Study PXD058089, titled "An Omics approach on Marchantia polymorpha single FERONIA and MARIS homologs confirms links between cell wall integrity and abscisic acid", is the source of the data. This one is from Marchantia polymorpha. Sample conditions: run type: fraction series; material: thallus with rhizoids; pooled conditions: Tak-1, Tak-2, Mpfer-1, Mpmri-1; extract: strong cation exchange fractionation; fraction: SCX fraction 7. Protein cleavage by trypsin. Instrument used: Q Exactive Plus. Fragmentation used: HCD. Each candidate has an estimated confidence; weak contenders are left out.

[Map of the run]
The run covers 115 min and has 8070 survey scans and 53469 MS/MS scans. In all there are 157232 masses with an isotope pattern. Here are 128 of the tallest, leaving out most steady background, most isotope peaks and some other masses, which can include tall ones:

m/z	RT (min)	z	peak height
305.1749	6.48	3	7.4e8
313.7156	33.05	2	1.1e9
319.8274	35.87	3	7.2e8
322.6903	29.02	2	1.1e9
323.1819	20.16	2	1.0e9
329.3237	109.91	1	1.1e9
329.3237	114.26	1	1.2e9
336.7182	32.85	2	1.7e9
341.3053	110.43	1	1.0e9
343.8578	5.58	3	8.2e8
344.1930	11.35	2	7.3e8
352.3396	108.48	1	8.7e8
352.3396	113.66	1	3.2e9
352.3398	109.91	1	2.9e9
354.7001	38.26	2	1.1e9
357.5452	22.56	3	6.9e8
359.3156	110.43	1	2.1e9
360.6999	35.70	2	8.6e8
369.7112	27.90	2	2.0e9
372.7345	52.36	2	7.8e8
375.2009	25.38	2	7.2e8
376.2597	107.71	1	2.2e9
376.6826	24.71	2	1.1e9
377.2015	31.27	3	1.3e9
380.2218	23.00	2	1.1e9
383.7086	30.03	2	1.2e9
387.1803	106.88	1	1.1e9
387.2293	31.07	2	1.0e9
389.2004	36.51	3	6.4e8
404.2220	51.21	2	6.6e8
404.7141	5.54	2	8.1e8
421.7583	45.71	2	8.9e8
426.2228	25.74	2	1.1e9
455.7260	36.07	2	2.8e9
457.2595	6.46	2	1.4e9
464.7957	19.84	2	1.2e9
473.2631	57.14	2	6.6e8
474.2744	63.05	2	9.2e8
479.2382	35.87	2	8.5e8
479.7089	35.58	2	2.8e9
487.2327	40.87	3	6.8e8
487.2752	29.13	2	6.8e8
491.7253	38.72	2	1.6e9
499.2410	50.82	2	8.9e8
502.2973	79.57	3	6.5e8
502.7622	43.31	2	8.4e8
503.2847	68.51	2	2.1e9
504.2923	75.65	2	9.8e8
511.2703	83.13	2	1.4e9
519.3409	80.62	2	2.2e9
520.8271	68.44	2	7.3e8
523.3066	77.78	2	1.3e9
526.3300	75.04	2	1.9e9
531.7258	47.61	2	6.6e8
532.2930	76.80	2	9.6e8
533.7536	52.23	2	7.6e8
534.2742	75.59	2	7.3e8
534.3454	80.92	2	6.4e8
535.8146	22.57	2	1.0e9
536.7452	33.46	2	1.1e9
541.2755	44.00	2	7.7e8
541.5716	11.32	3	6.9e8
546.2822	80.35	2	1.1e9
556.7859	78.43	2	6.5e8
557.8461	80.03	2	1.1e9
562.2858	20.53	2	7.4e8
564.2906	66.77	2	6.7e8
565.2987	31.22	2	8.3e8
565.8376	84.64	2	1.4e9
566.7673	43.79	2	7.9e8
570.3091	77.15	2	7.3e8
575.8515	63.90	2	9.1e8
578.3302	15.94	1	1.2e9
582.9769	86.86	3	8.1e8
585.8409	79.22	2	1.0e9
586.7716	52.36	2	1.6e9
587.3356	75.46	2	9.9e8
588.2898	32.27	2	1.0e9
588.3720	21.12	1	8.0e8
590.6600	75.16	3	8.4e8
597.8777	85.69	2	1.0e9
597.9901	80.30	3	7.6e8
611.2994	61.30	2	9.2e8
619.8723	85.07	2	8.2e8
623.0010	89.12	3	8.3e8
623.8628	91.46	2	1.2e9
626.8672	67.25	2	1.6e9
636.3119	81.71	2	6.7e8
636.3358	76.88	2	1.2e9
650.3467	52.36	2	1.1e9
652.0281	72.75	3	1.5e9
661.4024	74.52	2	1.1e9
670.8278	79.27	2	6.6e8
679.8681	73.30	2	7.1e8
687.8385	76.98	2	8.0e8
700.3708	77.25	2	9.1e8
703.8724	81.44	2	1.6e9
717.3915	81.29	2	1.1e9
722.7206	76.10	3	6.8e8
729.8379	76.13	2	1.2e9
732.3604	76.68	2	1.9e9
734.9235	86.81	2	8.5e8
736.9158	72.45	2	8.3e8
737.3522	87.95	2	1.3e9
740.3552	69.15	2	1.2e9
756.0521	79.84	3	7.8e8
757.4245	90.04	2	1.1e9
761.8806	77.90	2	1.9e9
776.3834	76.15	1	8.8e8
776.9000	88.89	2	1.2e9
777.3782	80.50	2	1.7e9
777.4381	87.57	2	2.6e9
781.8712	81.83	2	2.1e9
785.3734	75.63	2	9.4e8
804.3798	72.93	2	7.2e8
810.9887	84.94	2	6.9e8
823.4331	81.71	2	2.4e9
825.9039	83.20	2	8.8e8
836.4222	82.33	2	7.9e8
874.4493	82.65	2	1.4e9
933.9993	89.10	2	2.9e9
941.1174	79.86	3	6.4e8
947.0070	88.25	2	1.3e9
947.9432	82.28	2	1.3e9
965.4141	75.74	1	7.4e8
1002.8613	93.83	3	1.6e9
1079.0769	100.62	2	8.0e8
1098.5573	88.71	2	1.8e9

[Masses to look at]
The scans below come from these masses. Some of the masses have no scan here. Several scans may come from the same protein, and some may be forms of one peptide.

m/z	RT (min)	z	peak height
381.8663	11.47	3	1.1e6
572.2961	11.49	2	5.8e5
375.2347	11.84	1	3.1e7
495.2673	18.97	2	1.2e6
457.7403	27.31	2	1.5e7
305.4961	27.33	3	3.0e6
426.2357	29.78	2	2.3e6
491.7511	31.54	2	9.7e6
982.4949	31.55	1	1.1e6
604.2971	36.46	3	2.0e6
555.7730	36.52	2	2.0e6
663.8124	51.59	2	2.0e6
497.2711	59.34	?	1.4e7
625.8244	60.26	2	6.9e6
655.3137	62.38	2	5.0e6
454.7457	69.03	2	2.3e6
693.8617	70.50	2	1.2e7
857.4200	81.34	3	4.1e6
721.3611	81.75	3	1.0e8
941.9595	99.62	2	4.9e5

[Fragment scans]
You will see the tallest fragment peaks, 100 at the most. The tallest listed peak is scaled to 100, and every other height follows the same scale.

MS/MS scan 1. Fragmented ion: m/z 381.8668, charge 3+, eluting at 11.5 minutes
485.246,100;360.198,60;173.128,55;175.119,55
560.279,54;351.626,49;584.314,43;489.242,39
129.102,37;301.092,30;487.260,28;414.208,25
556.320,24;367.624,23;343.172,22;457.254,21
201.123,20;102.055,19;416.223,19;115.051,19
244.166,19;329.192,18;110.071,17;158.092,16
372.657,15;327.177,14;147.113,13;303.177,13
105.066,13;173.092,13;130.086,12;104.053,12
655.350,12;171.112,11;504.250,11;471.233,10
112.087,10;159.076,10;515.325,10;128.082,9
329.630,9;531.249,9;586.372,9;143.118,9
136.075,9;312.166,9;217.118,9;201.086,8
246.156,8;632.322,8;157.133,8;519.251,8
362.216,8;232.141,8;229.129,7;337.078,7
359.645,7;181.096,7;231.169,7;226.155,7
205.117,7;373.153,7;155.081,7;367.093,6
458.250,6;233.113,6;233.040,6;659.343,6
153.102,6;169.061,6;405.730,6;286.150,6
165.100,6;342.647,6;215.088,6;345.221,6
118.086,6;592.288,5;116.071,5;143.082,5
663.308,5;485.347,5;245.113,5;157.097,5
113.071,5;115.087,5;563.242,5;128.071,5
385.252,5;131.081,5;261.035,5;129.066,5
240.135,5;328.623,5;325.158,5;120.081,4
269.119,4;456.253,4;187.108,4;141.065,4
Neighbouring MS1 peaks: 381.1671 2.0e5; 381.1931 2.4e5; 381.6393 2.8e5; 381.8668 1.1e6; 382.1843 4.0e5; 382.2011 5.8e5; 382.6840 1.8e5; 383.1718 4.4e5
Peak labels: 102.055 is immonium E | 112.087 is immonium R-NH3 | 158.092 is y1-NH3 | 175.119 is y1 | 229.129 is y2-NH3 | 246.156 is y2 | 286.150 is y3-NH3 | 303.177 is y3 | 325.158 is b3-H2O | 343.172 is b3 | 360.198 is y4 | 414.208 is b4 | 457.254 is a5 | 471.233 is y5-H2O | 485.246 is b5 | 489.242 is y5 | 556.320 is a6 | 560.279 is y6 | 584.314 is b6 | 655.350 is b7 | 659.343 is y7
Proposed peptide: RADAAVAEGGAR
Estimated confidence: 0.99
Next best: none
From: Glycosyltransferase (AXG93_1403s1010, A0A176VGQ3)

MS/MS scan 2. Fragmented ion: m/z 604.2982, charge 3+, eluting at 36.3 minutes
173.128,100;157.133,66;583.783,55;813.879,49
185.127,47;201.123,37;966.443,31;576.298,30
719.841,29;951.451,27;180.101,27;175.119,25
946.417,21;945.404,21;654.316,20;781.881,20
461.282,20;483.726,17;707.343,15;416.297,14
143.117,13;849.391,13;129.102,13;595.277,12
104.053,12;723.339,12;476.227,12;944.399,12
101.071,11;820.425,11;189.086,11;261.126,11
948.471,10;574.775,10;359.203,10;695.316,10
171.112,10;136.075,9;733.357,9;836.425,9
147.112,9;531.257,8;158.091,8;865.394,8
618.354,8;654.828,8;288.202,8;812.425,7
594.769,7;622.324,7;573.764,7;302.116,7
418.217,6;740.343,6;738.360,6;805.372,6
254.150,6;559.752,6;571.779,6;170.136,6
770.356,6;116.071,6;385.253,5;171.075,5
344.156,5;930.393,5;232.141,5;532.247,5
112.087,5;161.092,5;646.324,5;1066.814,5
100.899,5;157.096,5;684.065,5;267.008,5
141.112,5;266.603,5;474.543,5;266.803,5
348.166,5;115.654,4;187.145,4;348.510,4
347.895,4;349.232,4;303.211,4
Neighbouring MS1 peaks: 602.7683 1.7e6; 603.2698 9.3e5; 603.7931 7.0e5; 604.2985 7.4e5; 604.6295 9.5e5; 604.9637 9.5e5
Peak labels: 101.071 is immonium Q | 104.053 is immonium M | 112.087 is immonium R-NH3 | 129.102 is y1-H2O | 147.112 is y1 | 157.133 is a2 | 185.127 is b2 | 254.150 is b3-H2O | 303.211 is y2 | 344.156 is int. TNQ | 461.282 is y4 | 576.298 is y5 | 595.277 is y10-NH3++ | 622.324 is y11-CH4SO++ | 654.316 is y11++ | 719.841 is y12++ | 723.339 is y6 | 738.360 is y13-CH4SO++ | 770.356 is y13++ | 781.881 is y14-CH4SO++ | 805.372 is y14-NH3++ | 813.879 is y14++ | 836.425 is y7 | 849.391 is y15++
Proposed peptide: LASTMTNQQLM(ox)DTGRK
Estimated confidence: 0.75
Next best: LASTM(ox)TNQQLMDTGRK (confidence 0.20)
From: Novel plant SNARE 1 (MpNPSN1, A0A0H5BKL0)

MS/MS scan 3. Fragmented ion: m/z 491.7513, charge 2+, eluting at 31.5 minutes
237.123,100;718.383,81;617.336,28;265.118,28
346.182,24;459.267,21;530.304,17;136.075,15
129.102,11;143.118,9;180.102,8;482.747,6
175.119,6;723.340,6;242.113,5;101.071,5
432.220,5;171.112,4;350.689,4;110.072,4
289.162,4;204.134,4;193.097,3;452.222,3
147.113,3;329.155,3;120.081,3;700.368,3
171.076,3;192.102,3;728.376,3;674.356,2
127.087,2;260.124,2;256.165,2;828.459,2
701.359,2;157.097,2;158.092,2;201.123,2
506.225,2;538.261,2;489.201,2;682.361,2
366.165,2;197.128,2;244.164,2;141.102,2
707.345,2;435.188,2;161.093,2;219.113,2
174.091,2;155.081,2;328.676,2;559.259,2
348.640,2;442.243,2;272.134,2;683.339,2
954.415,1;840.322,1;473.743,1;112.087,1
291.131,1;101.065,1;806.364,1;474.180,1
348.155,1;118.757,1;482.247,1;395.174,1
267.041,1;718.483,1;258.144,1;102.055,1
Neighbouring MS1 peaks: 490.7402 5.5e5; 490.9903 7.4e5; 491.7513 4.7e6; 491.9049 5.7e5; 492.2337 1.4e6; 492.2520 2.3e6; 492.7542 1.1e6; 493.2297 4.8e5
Peak labels: 112.087 is immonium R-NH3 | 136.075 is immonium Y | 143.118 is int. LG-CO | 158.092 is y1-NH3 | 171.112 is int. LG | 175.119 is y1 | 237.123 is a2 | 242.113 is int. TSA-H2O | 260.124 is int. TSA | 265.118 is b2 | 272.134 is y3-NH3 | 289.162 is y3 | 329.155 is y4-NH3 | 346.182 is y4 | 348.155 is b3-H2O | 350.689 is y8-H2O++ | 366.165 is b3 | 432.220 is y9-H2O++ | 435.188 is b4-H2O | 442.243 is y5-NH3 | 459.267 is y5 | 482.747 is precursor-H2O++ | 506.225 is b5-H2O | 530.304 is y6 | 617.336 is y7 | 700.368 is y8-H2O | 701.359 is y8-NH3 | 718.383 is y8
Proposed peptide: TYTSALGGGR
Estimated confidence: 0.99
Next best: none
From: Novel plant SNARE 1 (MpNPSN1, A0A0H5BKL0)

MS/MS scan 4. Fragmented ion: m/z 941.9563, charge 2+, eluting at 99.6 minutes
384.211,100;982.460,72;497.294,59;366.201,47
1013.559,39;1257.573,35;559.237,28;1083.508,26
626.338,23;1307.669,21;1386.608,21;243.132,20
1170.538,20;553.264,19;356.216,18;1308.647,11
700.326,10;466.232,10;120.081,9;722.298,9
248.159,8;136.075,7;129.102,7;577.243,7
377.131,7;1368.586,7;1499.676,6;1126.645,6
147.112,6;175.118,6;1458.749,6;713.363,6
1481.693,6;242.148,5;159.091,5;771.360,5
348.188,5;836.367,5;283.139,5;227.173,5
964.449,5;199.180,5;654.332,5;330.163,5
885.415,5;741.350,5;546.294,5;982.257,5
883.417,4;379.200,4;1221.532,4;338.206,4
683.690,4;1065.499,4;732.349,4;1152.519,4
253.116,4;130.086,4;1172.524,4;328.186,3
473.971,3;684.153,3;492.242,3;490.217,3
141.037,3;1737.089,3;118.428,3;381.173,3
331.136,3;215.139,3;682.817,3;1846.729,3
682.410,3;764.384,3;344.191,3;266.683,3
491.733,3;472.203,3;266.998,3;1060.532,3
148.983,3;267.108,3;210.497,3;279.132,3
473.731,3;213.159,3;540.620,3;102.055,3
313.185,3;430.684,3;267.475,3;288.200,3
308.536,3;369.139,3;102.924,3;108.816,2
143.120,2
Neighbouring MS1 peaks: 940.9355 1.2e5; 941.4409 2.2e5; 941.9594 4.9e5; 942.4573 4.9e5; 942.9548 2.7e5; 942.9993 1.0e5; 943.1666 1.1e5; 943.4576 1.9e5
Peak labels: no assignments
Proposed peptide: unassigned

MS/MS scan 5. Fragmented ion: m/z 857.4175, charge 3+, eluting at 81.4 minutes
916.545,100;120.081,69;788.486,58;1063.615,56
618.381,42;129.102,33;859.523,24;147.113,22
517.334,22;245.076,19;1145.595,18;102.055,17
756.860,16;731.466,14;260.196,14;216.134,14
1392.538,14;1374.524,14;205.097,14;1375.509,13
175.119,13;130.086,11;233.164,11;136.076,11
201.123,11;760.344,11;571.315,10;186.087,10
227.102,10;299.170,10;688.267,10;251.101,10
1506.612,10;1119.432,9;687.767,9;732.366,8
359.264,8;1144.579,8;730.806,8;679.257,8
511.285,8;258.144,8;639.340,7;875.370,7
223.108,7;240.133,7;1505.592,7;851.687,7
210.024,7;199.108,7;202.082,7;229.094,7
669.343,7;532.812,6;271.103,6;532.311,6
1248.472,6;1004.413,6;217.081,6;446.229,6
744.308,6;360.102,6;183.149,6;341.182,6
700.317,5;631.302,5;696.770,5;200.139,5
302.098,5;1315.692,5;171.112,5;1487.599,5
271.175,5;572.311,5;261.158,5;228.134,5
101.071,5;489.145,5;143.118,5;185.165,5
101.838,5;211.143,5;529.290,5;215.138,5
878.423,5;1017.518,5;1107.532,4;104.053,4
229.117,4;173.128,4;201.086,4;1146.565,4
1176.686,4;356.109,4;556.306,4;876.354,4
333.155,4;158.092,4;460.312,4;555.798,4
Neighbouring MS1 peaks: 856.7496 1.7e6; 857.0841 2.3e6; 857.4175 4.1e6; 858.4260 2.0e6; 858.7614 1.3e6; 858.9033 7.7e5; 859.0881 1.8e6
Peak labels: 102.055 is immonium E | 120.081 is immonium F | 129.102 is y1-H2O | 130.086 is y1-NH3 | 143.118 is int. GI-CO | 147.113 is y1 | 158.092 is int. NA-CO | 171.112 is int. GI | 173.128 is int. SL-CO | 186.087 is int. NA | 199.108 is b2-NH3 | 201.086 is int. AE | 201.123 is int. SL | 205.097 is int. FG | 215.138 is int. IT | 216.134 is b2 | 217.081 is int. ED-CO | 233.164 is int. LF-CO | 240.133 is int. GSL-H2O | 245.076 is int. ED | 258.144 is int. GSL | 260.196 is y2 | 261.158 is int. LF | 299.170 is b3-H2O | 302.098 is int. DEG | 333.155 is int. FGAG | 359.264 is y3 | 360.102 is int. DED | 446.229 is b4 | 460.312 is y4 | 489.145 is int. EDED | 517.334 is y5 | 532.311 is y11++ | 532.812 is y11++ iso1 | 618.381 is y6 | 631.302 is b6 | 687.767 is b13-H2O++ | 688.267 is b13-H2O++ iso1 | 696.770 is b13++ | 731.466 is y7 | 744.308 is b14-H2O++ | 760.344 is b7 | 788.486 is y8 | 859.523 is y9 | 875.370 is b8 | 916.545 is y10 | 1004.413 is b9 | 1063.615 is y11 | 1119.432 is b10 | 1176.686 is y12 | 1248.472 is b11 | 1374.524 is b13-H2O | 1375.509 is b13-NH3 | 1392.538 is b13 | 1487.599 is b14-H2O
Proposed peptide: SKTENAEDEDEGSLFGAGITGTVLK isolated at M+2
Estimated confidence: 0.99
Next best: none
From: S1 motif domain-containing protein (Mp_1g12810, A0AAF6APH8)

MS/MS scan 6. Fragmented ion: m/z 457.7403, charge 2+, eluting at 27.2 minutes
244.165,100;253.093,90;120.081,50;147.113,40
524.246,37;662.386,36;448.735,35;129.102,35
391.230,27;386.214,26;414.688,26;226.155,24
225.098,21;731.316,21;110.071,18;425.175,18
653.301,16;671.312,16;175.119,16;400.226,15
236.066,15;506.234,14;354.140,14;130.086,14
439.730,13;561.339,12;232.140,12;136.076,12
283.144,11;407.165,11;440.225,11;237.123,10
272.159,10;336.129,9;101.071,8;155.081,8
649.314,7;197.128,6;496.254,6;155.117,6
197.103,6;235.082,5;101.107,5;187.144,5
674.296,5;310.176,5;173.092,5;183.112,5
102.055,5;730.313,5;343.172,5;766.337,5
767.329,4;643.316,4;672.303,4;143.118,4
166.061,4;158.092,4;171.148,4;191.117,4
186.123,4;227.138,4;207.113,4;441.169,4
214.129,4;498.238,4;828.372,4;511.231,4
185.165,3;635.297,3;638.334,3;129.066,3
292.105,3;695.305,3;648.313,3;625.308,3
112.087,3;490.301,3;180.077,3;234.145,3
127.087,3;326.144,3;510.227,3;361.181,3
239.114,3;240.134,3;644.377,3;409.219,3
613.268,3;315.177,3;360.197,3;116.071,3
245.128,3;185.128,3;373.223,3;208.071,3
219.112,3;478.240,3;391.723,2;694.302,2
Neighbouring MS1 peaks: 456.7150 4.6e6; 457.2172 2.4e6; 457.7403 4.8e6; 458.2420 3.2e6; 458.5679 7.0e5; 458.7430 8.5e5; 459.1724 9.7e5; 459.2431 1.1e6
Peak labels: 101.107 is immonium K | 110.071 is immonium H | 120.081 is immonium F | 129.102 is y1-H2O | 130.086 is y1-NH3 | 147.113 is y1 | 155.081 is int. TA-H2O | 173.092 is int. TA | 225.098 is a2 | 226.155 is y2-H2O | 227.138 is y2-NH3 | 235.082 is b2-H2O | 239.114 is int. HT | 244.165 is y2 | 245.128 is int. FP | 253.093 is b2 | 272.159 is int. TAV | 326.144 is a3 | 336.129 is b3-H2O | 354.140 is b3 | 373.223 is y3-H2O | 391.230 is y3 | 400.226 is y7++ | 407.165 is b4-H2O | 409.219 is int. HTAV | 425.175 is b4 | 448.735 is precursor-H2O++ | 490.301 is y4 | 496.254 is a5 | 506.234 is b5-H2O | 524.246 is b5 | 561.339 is y5 | 643.316 is a6 | 644.377 is y6-H2O | 653.301 is b6-H2O | 662.386 is y6 | 671.312 is b6
Proposed peptide: DHTAVFPK
Estimated confidence: 0.99
Next best: none
From: Bet v I/Major latex protein domain-containing protein (Mp_5g07330, A0AAF6BFV9)

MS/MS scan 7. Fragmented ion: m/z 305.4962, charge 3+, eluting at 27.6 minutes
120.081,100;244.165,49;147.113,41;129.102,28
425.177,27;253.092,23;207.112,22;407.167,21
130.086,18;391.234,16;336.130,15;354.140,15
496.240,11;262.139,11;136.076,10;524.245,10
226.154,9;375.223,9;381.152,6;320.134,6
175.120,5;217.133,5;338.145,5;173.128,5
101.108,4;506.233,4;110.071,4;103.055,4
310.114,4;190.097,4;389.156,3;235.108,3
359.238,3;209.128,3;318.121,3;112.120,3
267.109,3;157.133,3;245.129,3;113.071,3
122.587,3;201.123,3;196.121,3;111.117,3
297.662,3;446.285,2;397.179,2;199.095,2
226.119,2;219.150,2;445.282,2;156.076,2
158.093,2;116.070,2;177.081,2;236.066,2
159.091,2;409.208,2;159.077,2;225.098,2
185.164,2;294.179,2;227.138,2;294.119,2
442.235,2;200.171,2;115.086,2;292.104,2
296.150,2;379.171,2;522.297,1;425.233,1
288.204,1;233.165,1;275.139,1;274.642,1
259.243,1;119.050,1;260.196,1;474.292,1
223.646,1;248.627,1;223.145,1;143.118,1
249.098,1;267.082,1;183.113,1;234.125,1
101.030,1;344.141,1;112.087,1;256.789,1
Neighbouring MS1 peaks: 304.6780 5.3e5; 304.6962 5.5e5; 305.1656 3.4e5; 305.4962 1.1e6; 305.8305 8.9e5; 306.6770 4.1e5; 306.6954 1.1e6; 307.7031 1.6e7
Same neutral mass as scan 6, at another charge and at about the same time. Shared peaks include scan 6's b2, b3, b4, b5, y1, y2 and y3.
Peak labels: 101.108 is immonium K | 110.071 is immonium H | 120.081 is immonium F | 122.587 is y2++ | 129.102 is y1-H2O | 130.086 is y1-NH3 | 147.113 is y1 | 196.121 is y3++ | 217.133 is int. FP-CO | 225.098 is a2 | 226.154 is y2-H2O | 227.138 is y2-NH3 | 244.165 is y2 | 245.129 is int. FP | 253.092 is b2 | 336.130 is b3-H2O | 354.140 is b3 | 391.234 is y3 | 397.179 is a4 | 407.167 is b4-H2O | 425.177 is b4 | 506.233 is b5-H2O | 524.245 is b5
Proposed peptide: DHTAVFPK
Estimated confidence: 0.99
Next best: none
From: Bet v I/Major latex protein domain-containing protein (Mp_5g07330, A0AAF6BFV9)

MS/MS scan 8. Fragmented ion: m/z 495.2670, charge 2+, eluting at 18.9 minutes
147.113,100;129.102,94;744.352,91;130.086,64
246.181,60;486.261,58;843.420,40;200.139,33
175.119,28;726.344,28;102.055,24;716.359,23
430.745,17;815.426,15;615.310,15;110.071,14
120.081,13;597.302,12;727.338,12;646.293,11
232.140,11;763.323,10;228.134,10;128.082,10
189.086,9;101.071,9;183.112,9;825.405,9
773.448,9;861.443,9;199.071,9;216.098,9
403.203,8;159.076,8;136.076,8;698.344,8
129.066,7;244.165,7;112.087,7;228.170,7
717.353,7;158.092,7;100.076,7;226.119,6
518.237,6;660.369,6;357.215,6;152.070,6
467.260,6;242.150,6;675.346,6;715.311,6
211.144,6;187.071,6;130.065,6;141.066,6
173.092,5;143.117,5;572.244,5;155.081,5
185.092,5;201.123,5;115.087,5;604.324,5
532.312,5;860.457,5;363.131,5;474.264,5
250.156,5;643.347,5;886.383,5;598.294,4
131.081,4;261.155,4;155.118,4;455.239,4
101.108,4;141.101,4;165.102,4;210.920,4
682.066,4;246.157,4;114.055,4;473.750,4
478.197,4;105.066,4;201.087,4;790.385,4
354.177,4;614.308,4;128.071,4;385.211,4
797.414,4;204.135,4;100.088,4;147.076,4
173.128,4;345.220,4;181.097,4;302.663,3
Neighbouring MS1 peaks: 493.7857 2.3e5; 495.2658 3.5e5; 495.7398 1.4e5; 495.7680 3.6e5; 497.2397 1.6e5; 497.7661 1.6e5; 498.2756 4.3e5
Peak labels: 101.108 is immonium K | 102.055 is a1 | 112.087 is immonium R-NH3 | 129.102 is y1-H2O | 130.086 is y1-NH3 | 147.113 is y1 | 173.128 is int. SL-CO | 183.112 is int. SL-H2O | 189.086 is a2 | 199.071 is b2-H2O | 201.123 is int. SL | 228.170 is y2-H2O | 246.181 is y2 | 357.215 is y3-H2O | 430.745 is y7++ | 597.302 is b5-H2O | 615.310 is b5 | 660.369 is y5 | 716.359 is a6 | 726.344 is b6-H2O | 744.352 is b6 | 773.448 is y6 | 815.426 is a7 | 825.405 is b7-H2O | 843.420 is b7
Proposed peptide: ESLREEVK
Estimated confidence: 0.98
Next best: none
From: THO complex subunit 1 (Mp_3g00800, A0AAF6AW05)

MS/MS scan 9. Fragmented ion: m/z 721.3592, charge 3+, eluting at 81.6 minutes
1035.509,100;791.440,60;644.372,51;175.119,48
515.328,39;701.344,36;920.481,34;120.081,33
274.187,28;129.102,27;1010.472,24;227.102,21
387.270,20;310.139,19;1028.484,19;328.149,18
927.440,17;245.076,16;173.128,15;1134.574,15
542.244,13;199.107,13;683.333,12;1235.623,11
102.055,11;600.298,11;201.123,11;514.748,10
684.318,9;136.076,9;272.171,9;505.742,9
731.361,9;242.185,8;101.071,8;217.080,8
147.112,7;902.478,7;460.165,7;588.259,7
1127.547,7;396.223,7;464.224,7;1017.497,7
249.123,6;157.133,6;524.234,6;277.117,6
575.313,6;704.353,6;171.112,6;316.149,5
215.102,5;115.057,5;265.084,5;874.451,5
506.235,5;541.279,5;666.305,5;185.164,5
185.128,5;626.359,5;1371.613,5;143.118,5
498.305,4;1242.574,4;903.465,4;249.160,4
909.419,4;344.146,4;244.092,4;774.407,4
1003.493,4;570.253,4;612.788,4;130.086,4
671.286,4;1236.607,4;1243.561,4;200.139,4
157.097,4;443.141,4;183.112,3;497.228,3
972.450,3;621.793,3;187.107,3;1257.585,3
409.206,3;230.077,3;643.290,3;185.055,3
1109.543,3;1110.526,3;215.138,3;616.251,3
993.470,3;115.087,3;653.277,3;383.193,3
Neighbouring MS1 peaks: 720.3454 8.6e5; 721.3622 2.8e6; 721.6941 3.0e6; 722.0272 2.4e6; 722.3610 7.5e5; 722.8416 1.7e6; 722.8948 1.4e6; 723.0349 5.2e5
Peak labels: 101.071 is immonium Q | 102.055 is immonium E | 120.081 is immonium F | 171.112 is int. TP-CO | 173.128 is int. TV-CO | 175.119 is y1 | 183.112 is int. TV-H2O | 187.107 is int. VD-CO | 199.107 is int. TP | 201.123 is int. TV | 215.102 is int. VD | 217.080 is int. DE-CO | 227.102 is int. PE | 230.077 is int. DN | 242.185 is b2 | 244.092 is int. NE | 245.076 is int. DE | 249.123 is int. EF-CO | 274.187 is y2 | 277.117 is int. EF | 310.139 is int. ETP-H2O | 316.149 is int. TVD | 328.149 is int. ETP | 344.146 is int. VDE | 387.270 is y3 | 396.223 is y6++ | 460.165 is int. DNET | 464.224 is b8++ | 498.305 is y4-NH3 | 505.742 is b9-H2O++ | 506.235 is b9-NH3++ | 514.748 is b9++ | 515.328 is y4 | 542.244 is int. PETVD | 600.298 is b5 | 612.788 is b11-H2O++ | 621.793 is b11++ | 626.359 is y5-H2O | 644.372 is y5 | 671.286 is int. PETVDE | 683.333 is b6-H2O | 684.318 is b6-NH3 | 701.344 is b6 | 731.361 is y12++ | 774.407 is y6-NH3 | 791.440 is y6 | 902.478 is y7-H2O | 909.419 is b8-H2O | 920.481 is y7 | 927.440 is b8 | 1010.472 is b9-H2O | 1017.497 is y8-H2O | 1028.484 is b9 | 1035.509 is y8 | 1109.543 is b10-H2O | 1110.526 is b10-NH3 | 1127.547 is b10 | 1134.574 is y9 | 1235.623 is y10 | 1242.574 is b11 | 1371.613 is b12
Proposed peptide: LKDNETPETVDEFEQLVR
Estimated confidence: 0.99
Next best: none
From: S1 motif domain-containing protein (Mp_1g12810, A0AAF6APH8)

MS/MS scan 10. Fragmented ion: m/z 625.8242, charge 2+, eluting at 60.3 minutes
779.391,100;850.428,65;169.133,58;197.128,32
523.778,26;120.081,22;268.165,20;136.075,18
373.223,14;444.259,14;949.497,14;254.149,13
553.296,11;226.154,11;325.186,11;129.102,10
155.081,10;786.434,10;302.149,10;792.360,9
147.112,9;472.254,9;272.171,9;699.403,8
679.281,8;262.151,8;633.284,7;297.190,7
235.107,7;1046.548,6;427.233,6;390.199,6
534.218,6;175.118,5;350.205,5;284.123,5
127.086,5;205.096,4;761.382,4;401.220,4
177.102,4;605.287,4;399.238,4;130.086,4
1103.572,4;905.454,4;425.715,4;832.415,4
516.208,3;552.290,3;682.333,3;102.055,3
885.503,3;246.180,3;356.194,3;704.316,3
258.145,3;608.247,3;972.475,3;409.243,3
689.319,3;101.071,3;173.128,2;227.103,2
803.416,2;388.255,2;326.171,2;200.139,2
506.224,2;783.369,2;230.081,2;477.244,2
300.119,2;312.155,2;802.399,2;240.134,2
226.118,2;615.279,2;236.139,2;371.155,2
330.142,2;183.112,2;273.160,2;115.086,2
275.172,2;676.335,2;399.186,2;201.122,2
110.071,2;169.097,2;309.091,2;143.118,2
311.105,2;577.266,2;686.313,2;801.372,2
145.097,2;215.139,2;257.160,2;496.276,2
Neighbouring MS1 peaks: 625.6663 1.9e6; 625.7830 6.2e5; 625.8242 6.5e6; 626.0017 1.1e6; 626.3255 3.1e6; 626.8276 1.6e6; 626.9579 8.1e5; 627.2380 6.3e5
Peak labels: 102.055 is immonium E | 120.081 is immonium F | 127.086 is int. GP-CO | 129.102 is y1-H2O | 130.086 is y1-NH3 | 136.075 is immonium Y | 147.112 is y1 | 155.081 is int. GP | 169.097 is int. AP | 169.133 is int. PV-CO | 177.102 is a2 | 197.128 is int. PV | 205.096 is b2 | 227.103 is int. PE | 246.180 is y2 | 254.149 is int. GPV | 268.165 is int. PVA | 284.123 is int. PEG | 302.149 is b3 | 325.186 is int. GPVA | 371.155 is int. PEGS | 373.223 is a4 | 390.199 is y7++ | 401.220 is b4 | 409.243 is y3 | 425.715 is y8++ | 444.259 is a5 | 472.254 is b5 | 496.276 is y4 | 523.778 is y10++ | 534.218 is int. PEGSY | 552.290 is y11++ | 553.296 is y5 | 633.284 is int. PEGSYV | 682.333 is y6 | 761.382 is y7-H2O | 779.391 is y7 | 832.415 is y8-H2O | 850.428 is y8 | 949.497 is y9 | 1046.548 is y10 | 1103.572 is y11
Proposed peptide: FGPVAPEGSYVK
Estimated confidence: 0.99
Next best: none
From: Bet v I/Major latex protein domain-containing protein (Mp_5g07330, A0AAF6BFV9)
Looks chimeric with: AKNYPVESTVSPDVLQK (3+, m/z 625.67): 200.139 is b2 | 275.172 is y2 | 388.255 is y3 | 477.244 is b4 | 699.403 is y6 | 786.434 is y7 | 885.503 is y8

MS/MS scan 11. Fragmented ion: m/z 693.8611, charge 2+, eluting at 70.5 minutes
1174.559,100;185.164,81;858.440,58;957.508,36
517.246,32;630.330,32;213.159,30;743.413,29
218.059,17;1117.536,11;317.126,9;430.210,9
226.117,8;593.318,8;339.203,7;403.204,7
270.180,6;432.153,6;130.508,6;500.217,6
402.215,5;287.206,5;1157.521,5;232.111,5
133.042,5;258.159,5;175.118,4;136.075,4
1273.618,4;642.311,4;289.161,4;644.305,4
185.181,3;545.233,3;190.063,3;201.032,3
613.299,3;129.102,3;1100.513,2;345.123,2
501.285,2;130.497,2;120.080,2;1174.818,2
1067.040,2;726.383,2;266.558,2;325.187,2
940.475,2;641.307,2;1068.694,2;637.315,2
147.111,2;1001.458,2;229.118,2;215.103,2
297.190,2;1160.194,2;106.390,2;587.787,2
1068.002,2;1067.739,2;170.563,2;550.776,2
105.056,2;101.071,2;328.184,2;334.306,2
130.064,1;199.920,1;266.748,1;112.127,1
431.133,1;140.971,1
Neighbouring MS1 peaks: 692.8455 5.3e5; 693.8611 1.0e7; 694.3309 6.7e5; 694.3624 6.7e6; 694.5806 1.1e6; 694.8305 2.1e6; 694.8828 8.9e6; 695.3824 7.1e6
Peak labels: 133.042 is immonium C(cam) | 175.118 is y1 | 185.164 is a2 | 190.063 is int. GC(cam)-CO | 213.159 is b2 | 215.103 is int. VD | 218.059 is int. GC(cam) | 229.118 is int. DL | 270.180 is b3 | 289.161 is y2 | 317.126 is int. VGC(cam) | 328.184 is int. VDL | 402.215 is a4 | 403.204 is y3 | 430.210 is b4 | 432.153 is int. GC(cam)VD | 500.217 is y4-NH3 | 517.246 is y4 | 587.787 is y10++ | 613.299 is y5-NH3 | 630.330 is y5 | 637.315 is y11++ | 644.305 is b6 | 726.383 is y6-NH3 | 743.413 is y6 | 858.440 is y7 | 940.475 is y8-NH3 | 957.508 is y8 | 1100.513 is y9-NH3 | 1117.536 is y9 | 1174.559 is y10 | 1273.618 is y11
Proposed peptide: LVGC(cam)VDLLNNNR
Estimated confidence: 0.99
Next best: none
From: Uncharacterized protein (AXG93_2396s1360, A0A176VD39)

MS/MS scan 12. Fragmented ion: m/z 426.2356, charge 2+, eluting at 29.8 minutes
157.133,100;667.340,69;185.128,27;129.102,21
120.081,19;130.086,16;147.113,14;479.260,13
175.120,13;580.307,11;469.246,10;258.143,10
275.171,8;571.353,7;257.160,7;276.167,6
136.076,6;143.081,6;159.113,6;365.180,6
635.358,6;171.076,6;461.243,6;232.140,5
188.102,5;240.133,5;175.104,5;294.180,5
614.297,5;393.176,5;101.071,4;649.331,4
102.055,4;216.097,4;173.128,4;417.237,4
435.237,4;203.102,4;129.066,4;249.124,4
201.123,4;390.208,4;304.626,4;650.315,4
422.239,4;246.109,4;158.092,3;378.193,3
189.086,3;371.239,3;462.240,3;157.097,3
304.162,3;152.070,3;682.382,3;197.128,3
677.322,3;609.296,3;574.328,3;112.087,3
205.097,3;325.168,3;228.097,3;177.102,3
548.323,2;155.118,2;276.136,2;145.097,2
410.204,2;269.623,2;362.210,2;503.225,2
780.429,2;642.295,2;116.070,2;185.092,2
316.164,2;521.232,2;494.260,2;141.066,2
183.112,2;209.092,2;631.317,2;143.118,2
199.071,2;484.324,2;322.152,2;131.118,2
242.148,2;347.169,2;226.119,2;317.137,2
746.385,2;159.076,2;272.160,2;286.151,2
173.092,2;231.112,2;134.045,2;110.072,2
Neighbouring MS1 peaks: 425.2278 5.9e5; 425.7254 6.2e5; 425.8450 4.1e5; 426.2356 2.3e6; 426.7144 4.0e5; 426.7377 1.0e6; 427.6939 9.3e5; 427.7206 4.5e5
Peak labels: 101.071 is immonium Q | 120.081 is immonium F | 129.102 is y1-H2O | 130.086 is y1-NH3 | 141.066 is int. TG-H2O | 147.113 is y1 | 157.133 is a2 | 159.076 is int. TG | 171.076 is int. ST-H2O | 173.128 is int. LS-CO | 177.102 is int. GF-CO | 183.112 is int. LS-H2O | 185.128 is b2 | 189.086 is int. ST | 201.123 is int. LS | 205.097 is int. GF | 228.097 is int. STG-H2O | 240.133 is y4++ | 246.109 is int. STG | 257.160 is y2-H2O | 258.143 is y2-NH3 | 272.160 is b3 | 275.171 is y2 | 276.136 is int. FQ | 325.168 is y6-H2O++ | 393.176 is int. STGF | 422.239 is y3 | 479.260 is y4 | 580.307 is y5 | 649.331 is y6-H2O | 650.315 is y6-NH3 | 667.340 is y6 | 780.429 is y7
Proposed peptide: ALSTGFQK
Estimated confidence: 0.99
Next best: none
From: Novel plant SNARE 1 (MpNPSN1, A0A0H5BKL0)

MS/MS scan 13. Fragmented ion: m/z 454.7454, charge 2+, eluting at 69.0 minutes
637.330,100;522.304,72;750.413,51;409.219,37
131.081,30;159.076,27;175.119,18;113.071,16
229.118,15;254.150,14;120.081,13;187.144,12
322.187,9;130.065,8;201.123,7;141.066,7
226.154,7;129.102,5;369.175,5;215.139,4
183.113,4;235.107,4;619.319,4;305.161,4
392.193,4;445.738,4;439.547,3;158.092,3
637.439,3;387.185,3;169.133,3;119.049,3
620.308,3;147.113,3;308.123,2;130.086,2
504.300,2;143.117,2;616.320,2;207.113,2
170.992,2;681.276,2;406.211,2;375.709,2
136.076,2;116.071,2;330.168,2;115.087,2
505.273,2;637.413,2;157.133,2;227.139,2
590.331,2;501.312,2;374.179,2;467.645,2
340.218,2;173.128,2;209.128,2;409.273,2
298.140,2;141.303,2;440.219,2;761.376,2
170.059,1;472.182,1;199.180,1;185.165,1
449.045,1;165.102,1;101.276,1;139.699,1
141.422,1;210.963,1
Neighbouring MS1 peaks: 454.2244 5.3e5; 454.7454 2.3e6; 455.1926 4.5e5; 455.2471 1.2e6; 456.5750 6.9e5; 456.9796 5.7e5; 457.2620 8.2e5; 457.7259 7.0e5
Peak labels: 120.081 is immonium F | 131.081 is a2 | 141.066 is b2-H2O | 158.092 is y1-NH3 | 159.076 is b2 | 173.128 is int. LS-CO | 175.119 is y1 | 183.113 is int. LS-H2O | 187.144 is int. TL-CO | 201.123 is int. LS | 207.113 is int. SF-CO | 215.139 is int. TL | 229.118 is int. LD | 235.107 is int. SF | 254.150 is b3-H2O | 305.161 is y2-NH3 | 322.187 is y2 | 330.168 is int. TLD | 369.175 is b4-H2O | 375.709 is y6++ | 387.185 is b4 | 392.193 is y3-NH3 | 409.219 is y3 | 445.738 is precursor-H2O++ | 505.273 is y4-NH3 | 522.304 is y4 | 619.319 is y5-H2O | 620.308 is y5-NH3 | 637.330 is y5 | 750.413 is y6
Proposed peptide: GTLDLSFR
Estimated confidence: 0.99
Next best: none
From: S1 motif domain-containing protein (Mp_1g12810, A0AAF6APH8)

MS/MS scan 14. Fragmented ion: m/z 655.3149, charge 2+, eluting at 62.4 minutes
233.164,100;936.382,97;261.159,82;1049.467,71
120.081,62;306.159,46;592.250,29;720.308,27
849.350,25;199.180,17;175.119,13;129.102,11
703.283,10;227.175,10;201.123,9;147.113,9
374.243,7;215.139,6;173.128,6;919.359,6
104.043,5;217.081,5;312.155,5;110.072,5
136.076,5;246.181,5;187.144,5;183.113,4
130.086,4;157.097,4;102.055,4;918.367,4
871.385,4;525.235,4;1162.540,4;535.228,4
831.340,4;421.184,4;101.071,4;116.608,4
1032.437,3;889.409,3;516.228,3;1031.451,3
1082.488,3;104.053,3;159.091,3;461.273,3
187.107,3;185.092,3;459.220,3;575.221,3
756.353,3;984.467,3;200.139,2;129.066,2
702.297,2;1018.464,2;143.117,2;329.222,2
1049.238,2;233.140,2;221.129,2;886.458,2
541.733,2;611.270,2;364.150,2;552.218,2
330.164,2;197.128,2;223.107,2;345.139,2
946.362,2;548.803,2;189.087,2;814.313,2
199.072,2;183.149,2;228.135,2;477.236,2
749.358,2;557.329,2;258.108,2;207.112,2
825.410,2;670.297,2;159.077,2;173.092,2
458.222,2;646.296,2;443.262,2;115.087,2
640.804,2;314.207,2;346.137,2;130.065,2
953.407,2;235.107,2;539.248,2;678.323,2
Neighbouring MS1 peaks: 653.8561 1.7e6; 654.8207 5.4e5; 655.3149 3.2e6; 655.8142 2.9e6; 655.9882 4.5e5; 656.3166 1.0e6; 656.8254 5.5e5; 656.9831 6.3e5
Peak labels: 101.071 is immonium Q | 102.055 is immonium E | 104.053 is immonium M | 120.081 is immonium F | 173.128 is int. LS-CO | 175.119 is y1 | 183.113 is int. LS-H2O | 189.087 is int. SE-CO | 199.072 is int. SE-H2O | 199.180 is int. LL-CO | 201.123 is int. LS | 217.081 is int. SE | 227.175 is int. LL | 233.164 is a2 | 258.108 is int. EQ | 261.159 is b2 | 306.159 is y2 | 312.155 is int. LSE-H2O | 314.207 is int. LLS | 330.164 is int. LSE | 345.139 is int. SEQ | 374.243 is b3 | 421.184 is y3 | 443.262 is b4-H2O | 458.222 is int. LSEQ | 461.273 is b4 | 516.228 is y9-H2O++ | 525.235 is y9++ | 535.228 is y4 | 575.221 is y5-NH3 | 592.250 is y5 | 702.297 is y6-H2O | 703.283 is y6-NH3 | 720.308 is y6 | 831.340 is y7-H2O | 849.350 is y7 | 918.367 is y8-H2O | 919.359 is y8-NH3 | 936.382 is y8 | 1031.451 is y9-H2O | 1032.437 is y9-NH3 | 1049.467 is y9 | 1162.540 is y10
Proposed peptide: FLLSEQGNDMR
Estimated confidence: 0.99
Next best: none
From: Glycosyltransferase (AXG93_1403s1010, A0A176VGQ3)

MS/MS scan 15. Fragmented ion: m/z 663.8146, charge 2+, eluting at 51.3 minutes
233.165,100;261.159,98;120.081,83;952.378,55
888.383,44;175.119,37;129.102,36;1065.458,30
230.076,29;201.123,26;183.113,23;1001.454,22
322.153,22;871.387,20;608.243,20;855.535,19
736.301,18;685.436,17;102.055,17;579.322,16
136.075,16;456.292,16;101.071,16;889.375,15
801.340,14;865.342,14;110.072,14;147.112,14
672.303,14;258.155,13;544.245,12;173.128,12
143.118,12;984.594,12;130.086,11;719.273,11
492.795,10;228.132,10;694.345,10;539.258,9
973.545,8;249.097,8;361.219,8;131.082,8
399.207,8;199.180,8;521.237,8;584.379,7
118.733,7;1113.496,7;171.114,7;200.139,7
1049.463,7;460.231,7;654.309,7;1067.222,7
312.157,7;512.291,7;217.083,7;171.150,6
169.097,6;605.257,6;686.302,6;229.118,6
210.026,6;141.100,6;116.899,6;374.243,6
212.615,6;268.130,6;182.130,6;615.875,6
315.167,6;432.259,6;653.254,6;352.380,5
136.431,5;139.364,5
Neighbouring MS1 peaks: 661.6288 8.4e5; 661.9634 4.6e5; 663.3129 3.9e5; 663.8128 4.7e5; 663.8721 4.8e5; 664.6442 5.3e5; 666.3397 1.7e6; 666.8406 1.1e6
Peak labels: 101.071 is immonium Q | 102.055 is immonium E | 120.081 is immonium F | 173.128 is int. LS-CO | 175.119 is y1 | 183.113 is int. LS-H2O | 201.123 is int. LS | 217.083 is int. SE | 230.076 is int. ND | 233.165 is a2 | 258.155 is y2-CH4SO | 261.159 is b2 | 322.153 is y2 | 374.243 is b3 | 544.245 is y5-CH4SO | 608.243 is y5 | 654.309 is precursor-H2O++ | 672.303 is y6-CH4SO | 719.273 is y6-NH3 | 736.301 is y6 | 801.340 is y7-CH4SO | 865.342 is y7 | 888.383 is y8-CH4SO | 952.378 is y8 | 1001.454 is y9-CH4SO | 1065.458 is y9
Proposed peptide: FLLSEQGNDM(ox)R isolated at M+1
Estimated confidence: 0.99
Next best: none
From: Glycosyltransferase (AXG93_1403s1010, A0A176VGQ3)

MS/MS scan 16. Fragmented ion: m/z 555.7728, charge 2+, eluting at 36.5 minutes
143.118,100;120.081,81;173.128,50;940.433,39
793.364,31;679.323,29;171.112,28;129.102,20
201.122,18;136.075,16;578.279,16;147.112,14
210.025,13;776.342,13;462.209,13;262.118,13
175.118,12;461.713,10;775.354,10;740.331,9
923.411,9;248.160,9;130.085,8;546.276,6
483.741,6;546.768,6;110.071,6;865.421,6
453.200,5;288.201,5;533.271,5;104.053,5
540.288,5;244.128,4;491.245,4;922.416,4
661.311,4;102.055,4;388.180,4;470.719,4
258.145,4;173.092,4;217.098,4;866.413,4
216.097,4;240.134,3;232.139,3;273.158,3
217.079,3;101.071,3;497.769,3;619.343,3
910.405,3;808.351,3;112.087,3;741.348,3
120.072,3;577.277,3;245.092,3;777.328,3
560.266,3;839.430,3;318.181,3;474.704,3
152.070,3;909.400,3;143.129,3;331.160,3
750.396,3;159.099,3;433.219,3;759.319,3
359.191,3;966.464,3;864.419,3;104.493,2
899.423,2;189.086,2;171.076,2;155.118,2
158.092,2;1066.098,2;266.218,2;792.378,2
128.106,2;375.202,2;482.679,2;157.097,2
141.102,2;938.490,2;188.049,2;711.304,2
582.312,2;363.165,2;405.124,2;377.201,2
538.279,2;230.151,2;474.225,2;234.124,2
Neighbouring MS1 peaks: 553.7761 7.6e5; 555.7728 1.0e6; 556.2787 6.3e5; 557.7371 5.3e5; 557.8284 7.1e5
Peak labels: 102.055 is immonium E | 120.081 is immonium F | 129.102 is y1-H2O | 130.085 is y1-NH3 | 143.118 is a2 | 147.112 is y1 | 171.076 is int. TS-H2O | 171.112 is b2 | 189.086 is int. TS | 216.097 is int. NT | 230.151 is y2-H2O | 234.124 is int. FN-CO | 248.160 is y2 | 262.118 is int. FN | 318.181 is b3 | 331.160 is y6-H2O++ | 359.191 is y3-H2O | 363.165 is int. FNT | 375.202 is int. IFN | 377.201 is y3 | 388.180 is y7-H2O++ | 461.713 is y8-H2O++ | 462.209 is y8-NH3++ | 470.719 is y8++ | 474.225 is y4-NH3 | 491.245 is y4 | 533.271 is b5 | 546.768 is precursor-H2O++ | 560.266 is y5-H2O | 578.279 is y5 | 661.311 is y6-H2O | 679.323 is y6 | 775.354 is y7-H2O | 776.342 is y7-NH3 | 793.364 is y7 | 922.416 is y8-H2O | 923.411 is y8-NH3 | 940.433 is y8
Proposed peptide: GIFNTSNETK
Estimated confidence: 0.99
Next best: none
From: THO complex subunit 1 (Mp_3g00800, A0AAF6AW05)

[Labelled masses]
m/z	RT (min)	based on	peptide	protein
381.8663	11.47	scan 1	RADAAVAEGGAR	Glycosyltransferase (A0A176VGQ3)
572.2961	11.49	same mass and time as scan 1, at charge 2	RADAAVAEGGAR	Glycosyltransferase (A0A176VGQ3)
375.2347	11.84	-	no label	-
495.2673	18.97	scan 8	ESLREEVK	THO complex subunit 1 (A0AAF6AW05)
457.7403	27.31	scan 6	DHTAVFPK	Bet v I/Major latex protein domain-containing protein (A0AAF6BFV9)
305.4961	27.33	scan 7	DHTAVFPK	Bet v I/Major latex protein domain-containing protein (A0AAF6BFV9)
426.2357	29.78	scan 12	ALSTGFQK	MpNPSN1
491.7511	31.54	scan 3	TYTSALGGGR	MpNPSN1
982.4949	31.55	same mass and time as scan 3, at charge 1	TYTSALGGGR	MpNPSN1
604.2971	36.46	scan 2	LASTMTNQQLM(ox)DTGRK (site uncertain)	MpNPSN1
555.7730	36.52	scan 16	GIFNTSNETK	THO complex subunit 1 (A0AAF6AW05)
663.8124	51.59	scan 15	FLLSEQGNDM(ox)R isolated at M+1	Glycosyltransferase (A0A176VGQ3)
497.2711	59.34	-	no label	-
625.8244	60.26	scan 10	FGPVAPEGSYVK	Bet v I/Major latex protein domain-containing protein (A0AAF6BFV9)
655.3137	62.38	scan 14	FLLSEQGNDMR	Glycosyltransferase (A0A176VGQ3)
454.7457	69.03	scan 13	GTLDLSFR	S1 motif domain-containing protein (A0AAF6APH8)
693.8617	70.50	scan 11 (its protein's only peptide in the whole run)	LVGC(cam)VDLLNNNR	Uncharacterized protein (A0A176VD39) (rests on one peptide)
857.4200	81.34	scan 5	SKTENAEDEDEGSLFGAGITGTVLK isolated at M+2	S1 motif domain-containing protein (A0AAF6APH8)
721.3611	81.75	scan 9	LKDNETPETVDEFEQLVR	S1 motif domain-containing protein (A0AAF6APH8)
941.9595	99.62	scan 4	no label	-

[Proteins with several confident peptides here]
- Scans 1, 14 and 15: 2 peptides of Glycosyltransferase (AXG93_1403s1010, A0A176VGQ3). These scans cover residues 472-482 and 491-502 of its 517 residues.
- Scans 2, 3 and 12: 3 peptides of Novel plant SNARE 1 (MpNPSN1, A0A0H5BKL0). These scans cover residues 25-32, 102-111 and 130-145 of its 268 residues.
- Scans 5, 9 and 13: 3 peptides of S1 motif domain-containing protein (Mp_1g12810, A0AAF6APH8). These scans cover residues 102-126, 1278-1285 and 1715-1732 of its 1985 residues.
- Scans 6, 7 and 10: 2 peptides of Bet v I/Major latex protein domain-containing protein (Mp_5g07330, A0AAF6BFV9). These scans cover residues 23-30 and 56-67 of its 160 residues.
- Scans 8 and 16: 2 peptides of THO complex subunit 1 (Mp_3g00800, A0AAF6AW05). These scans cover residues 282-291 and 417-424 of its 710 residues.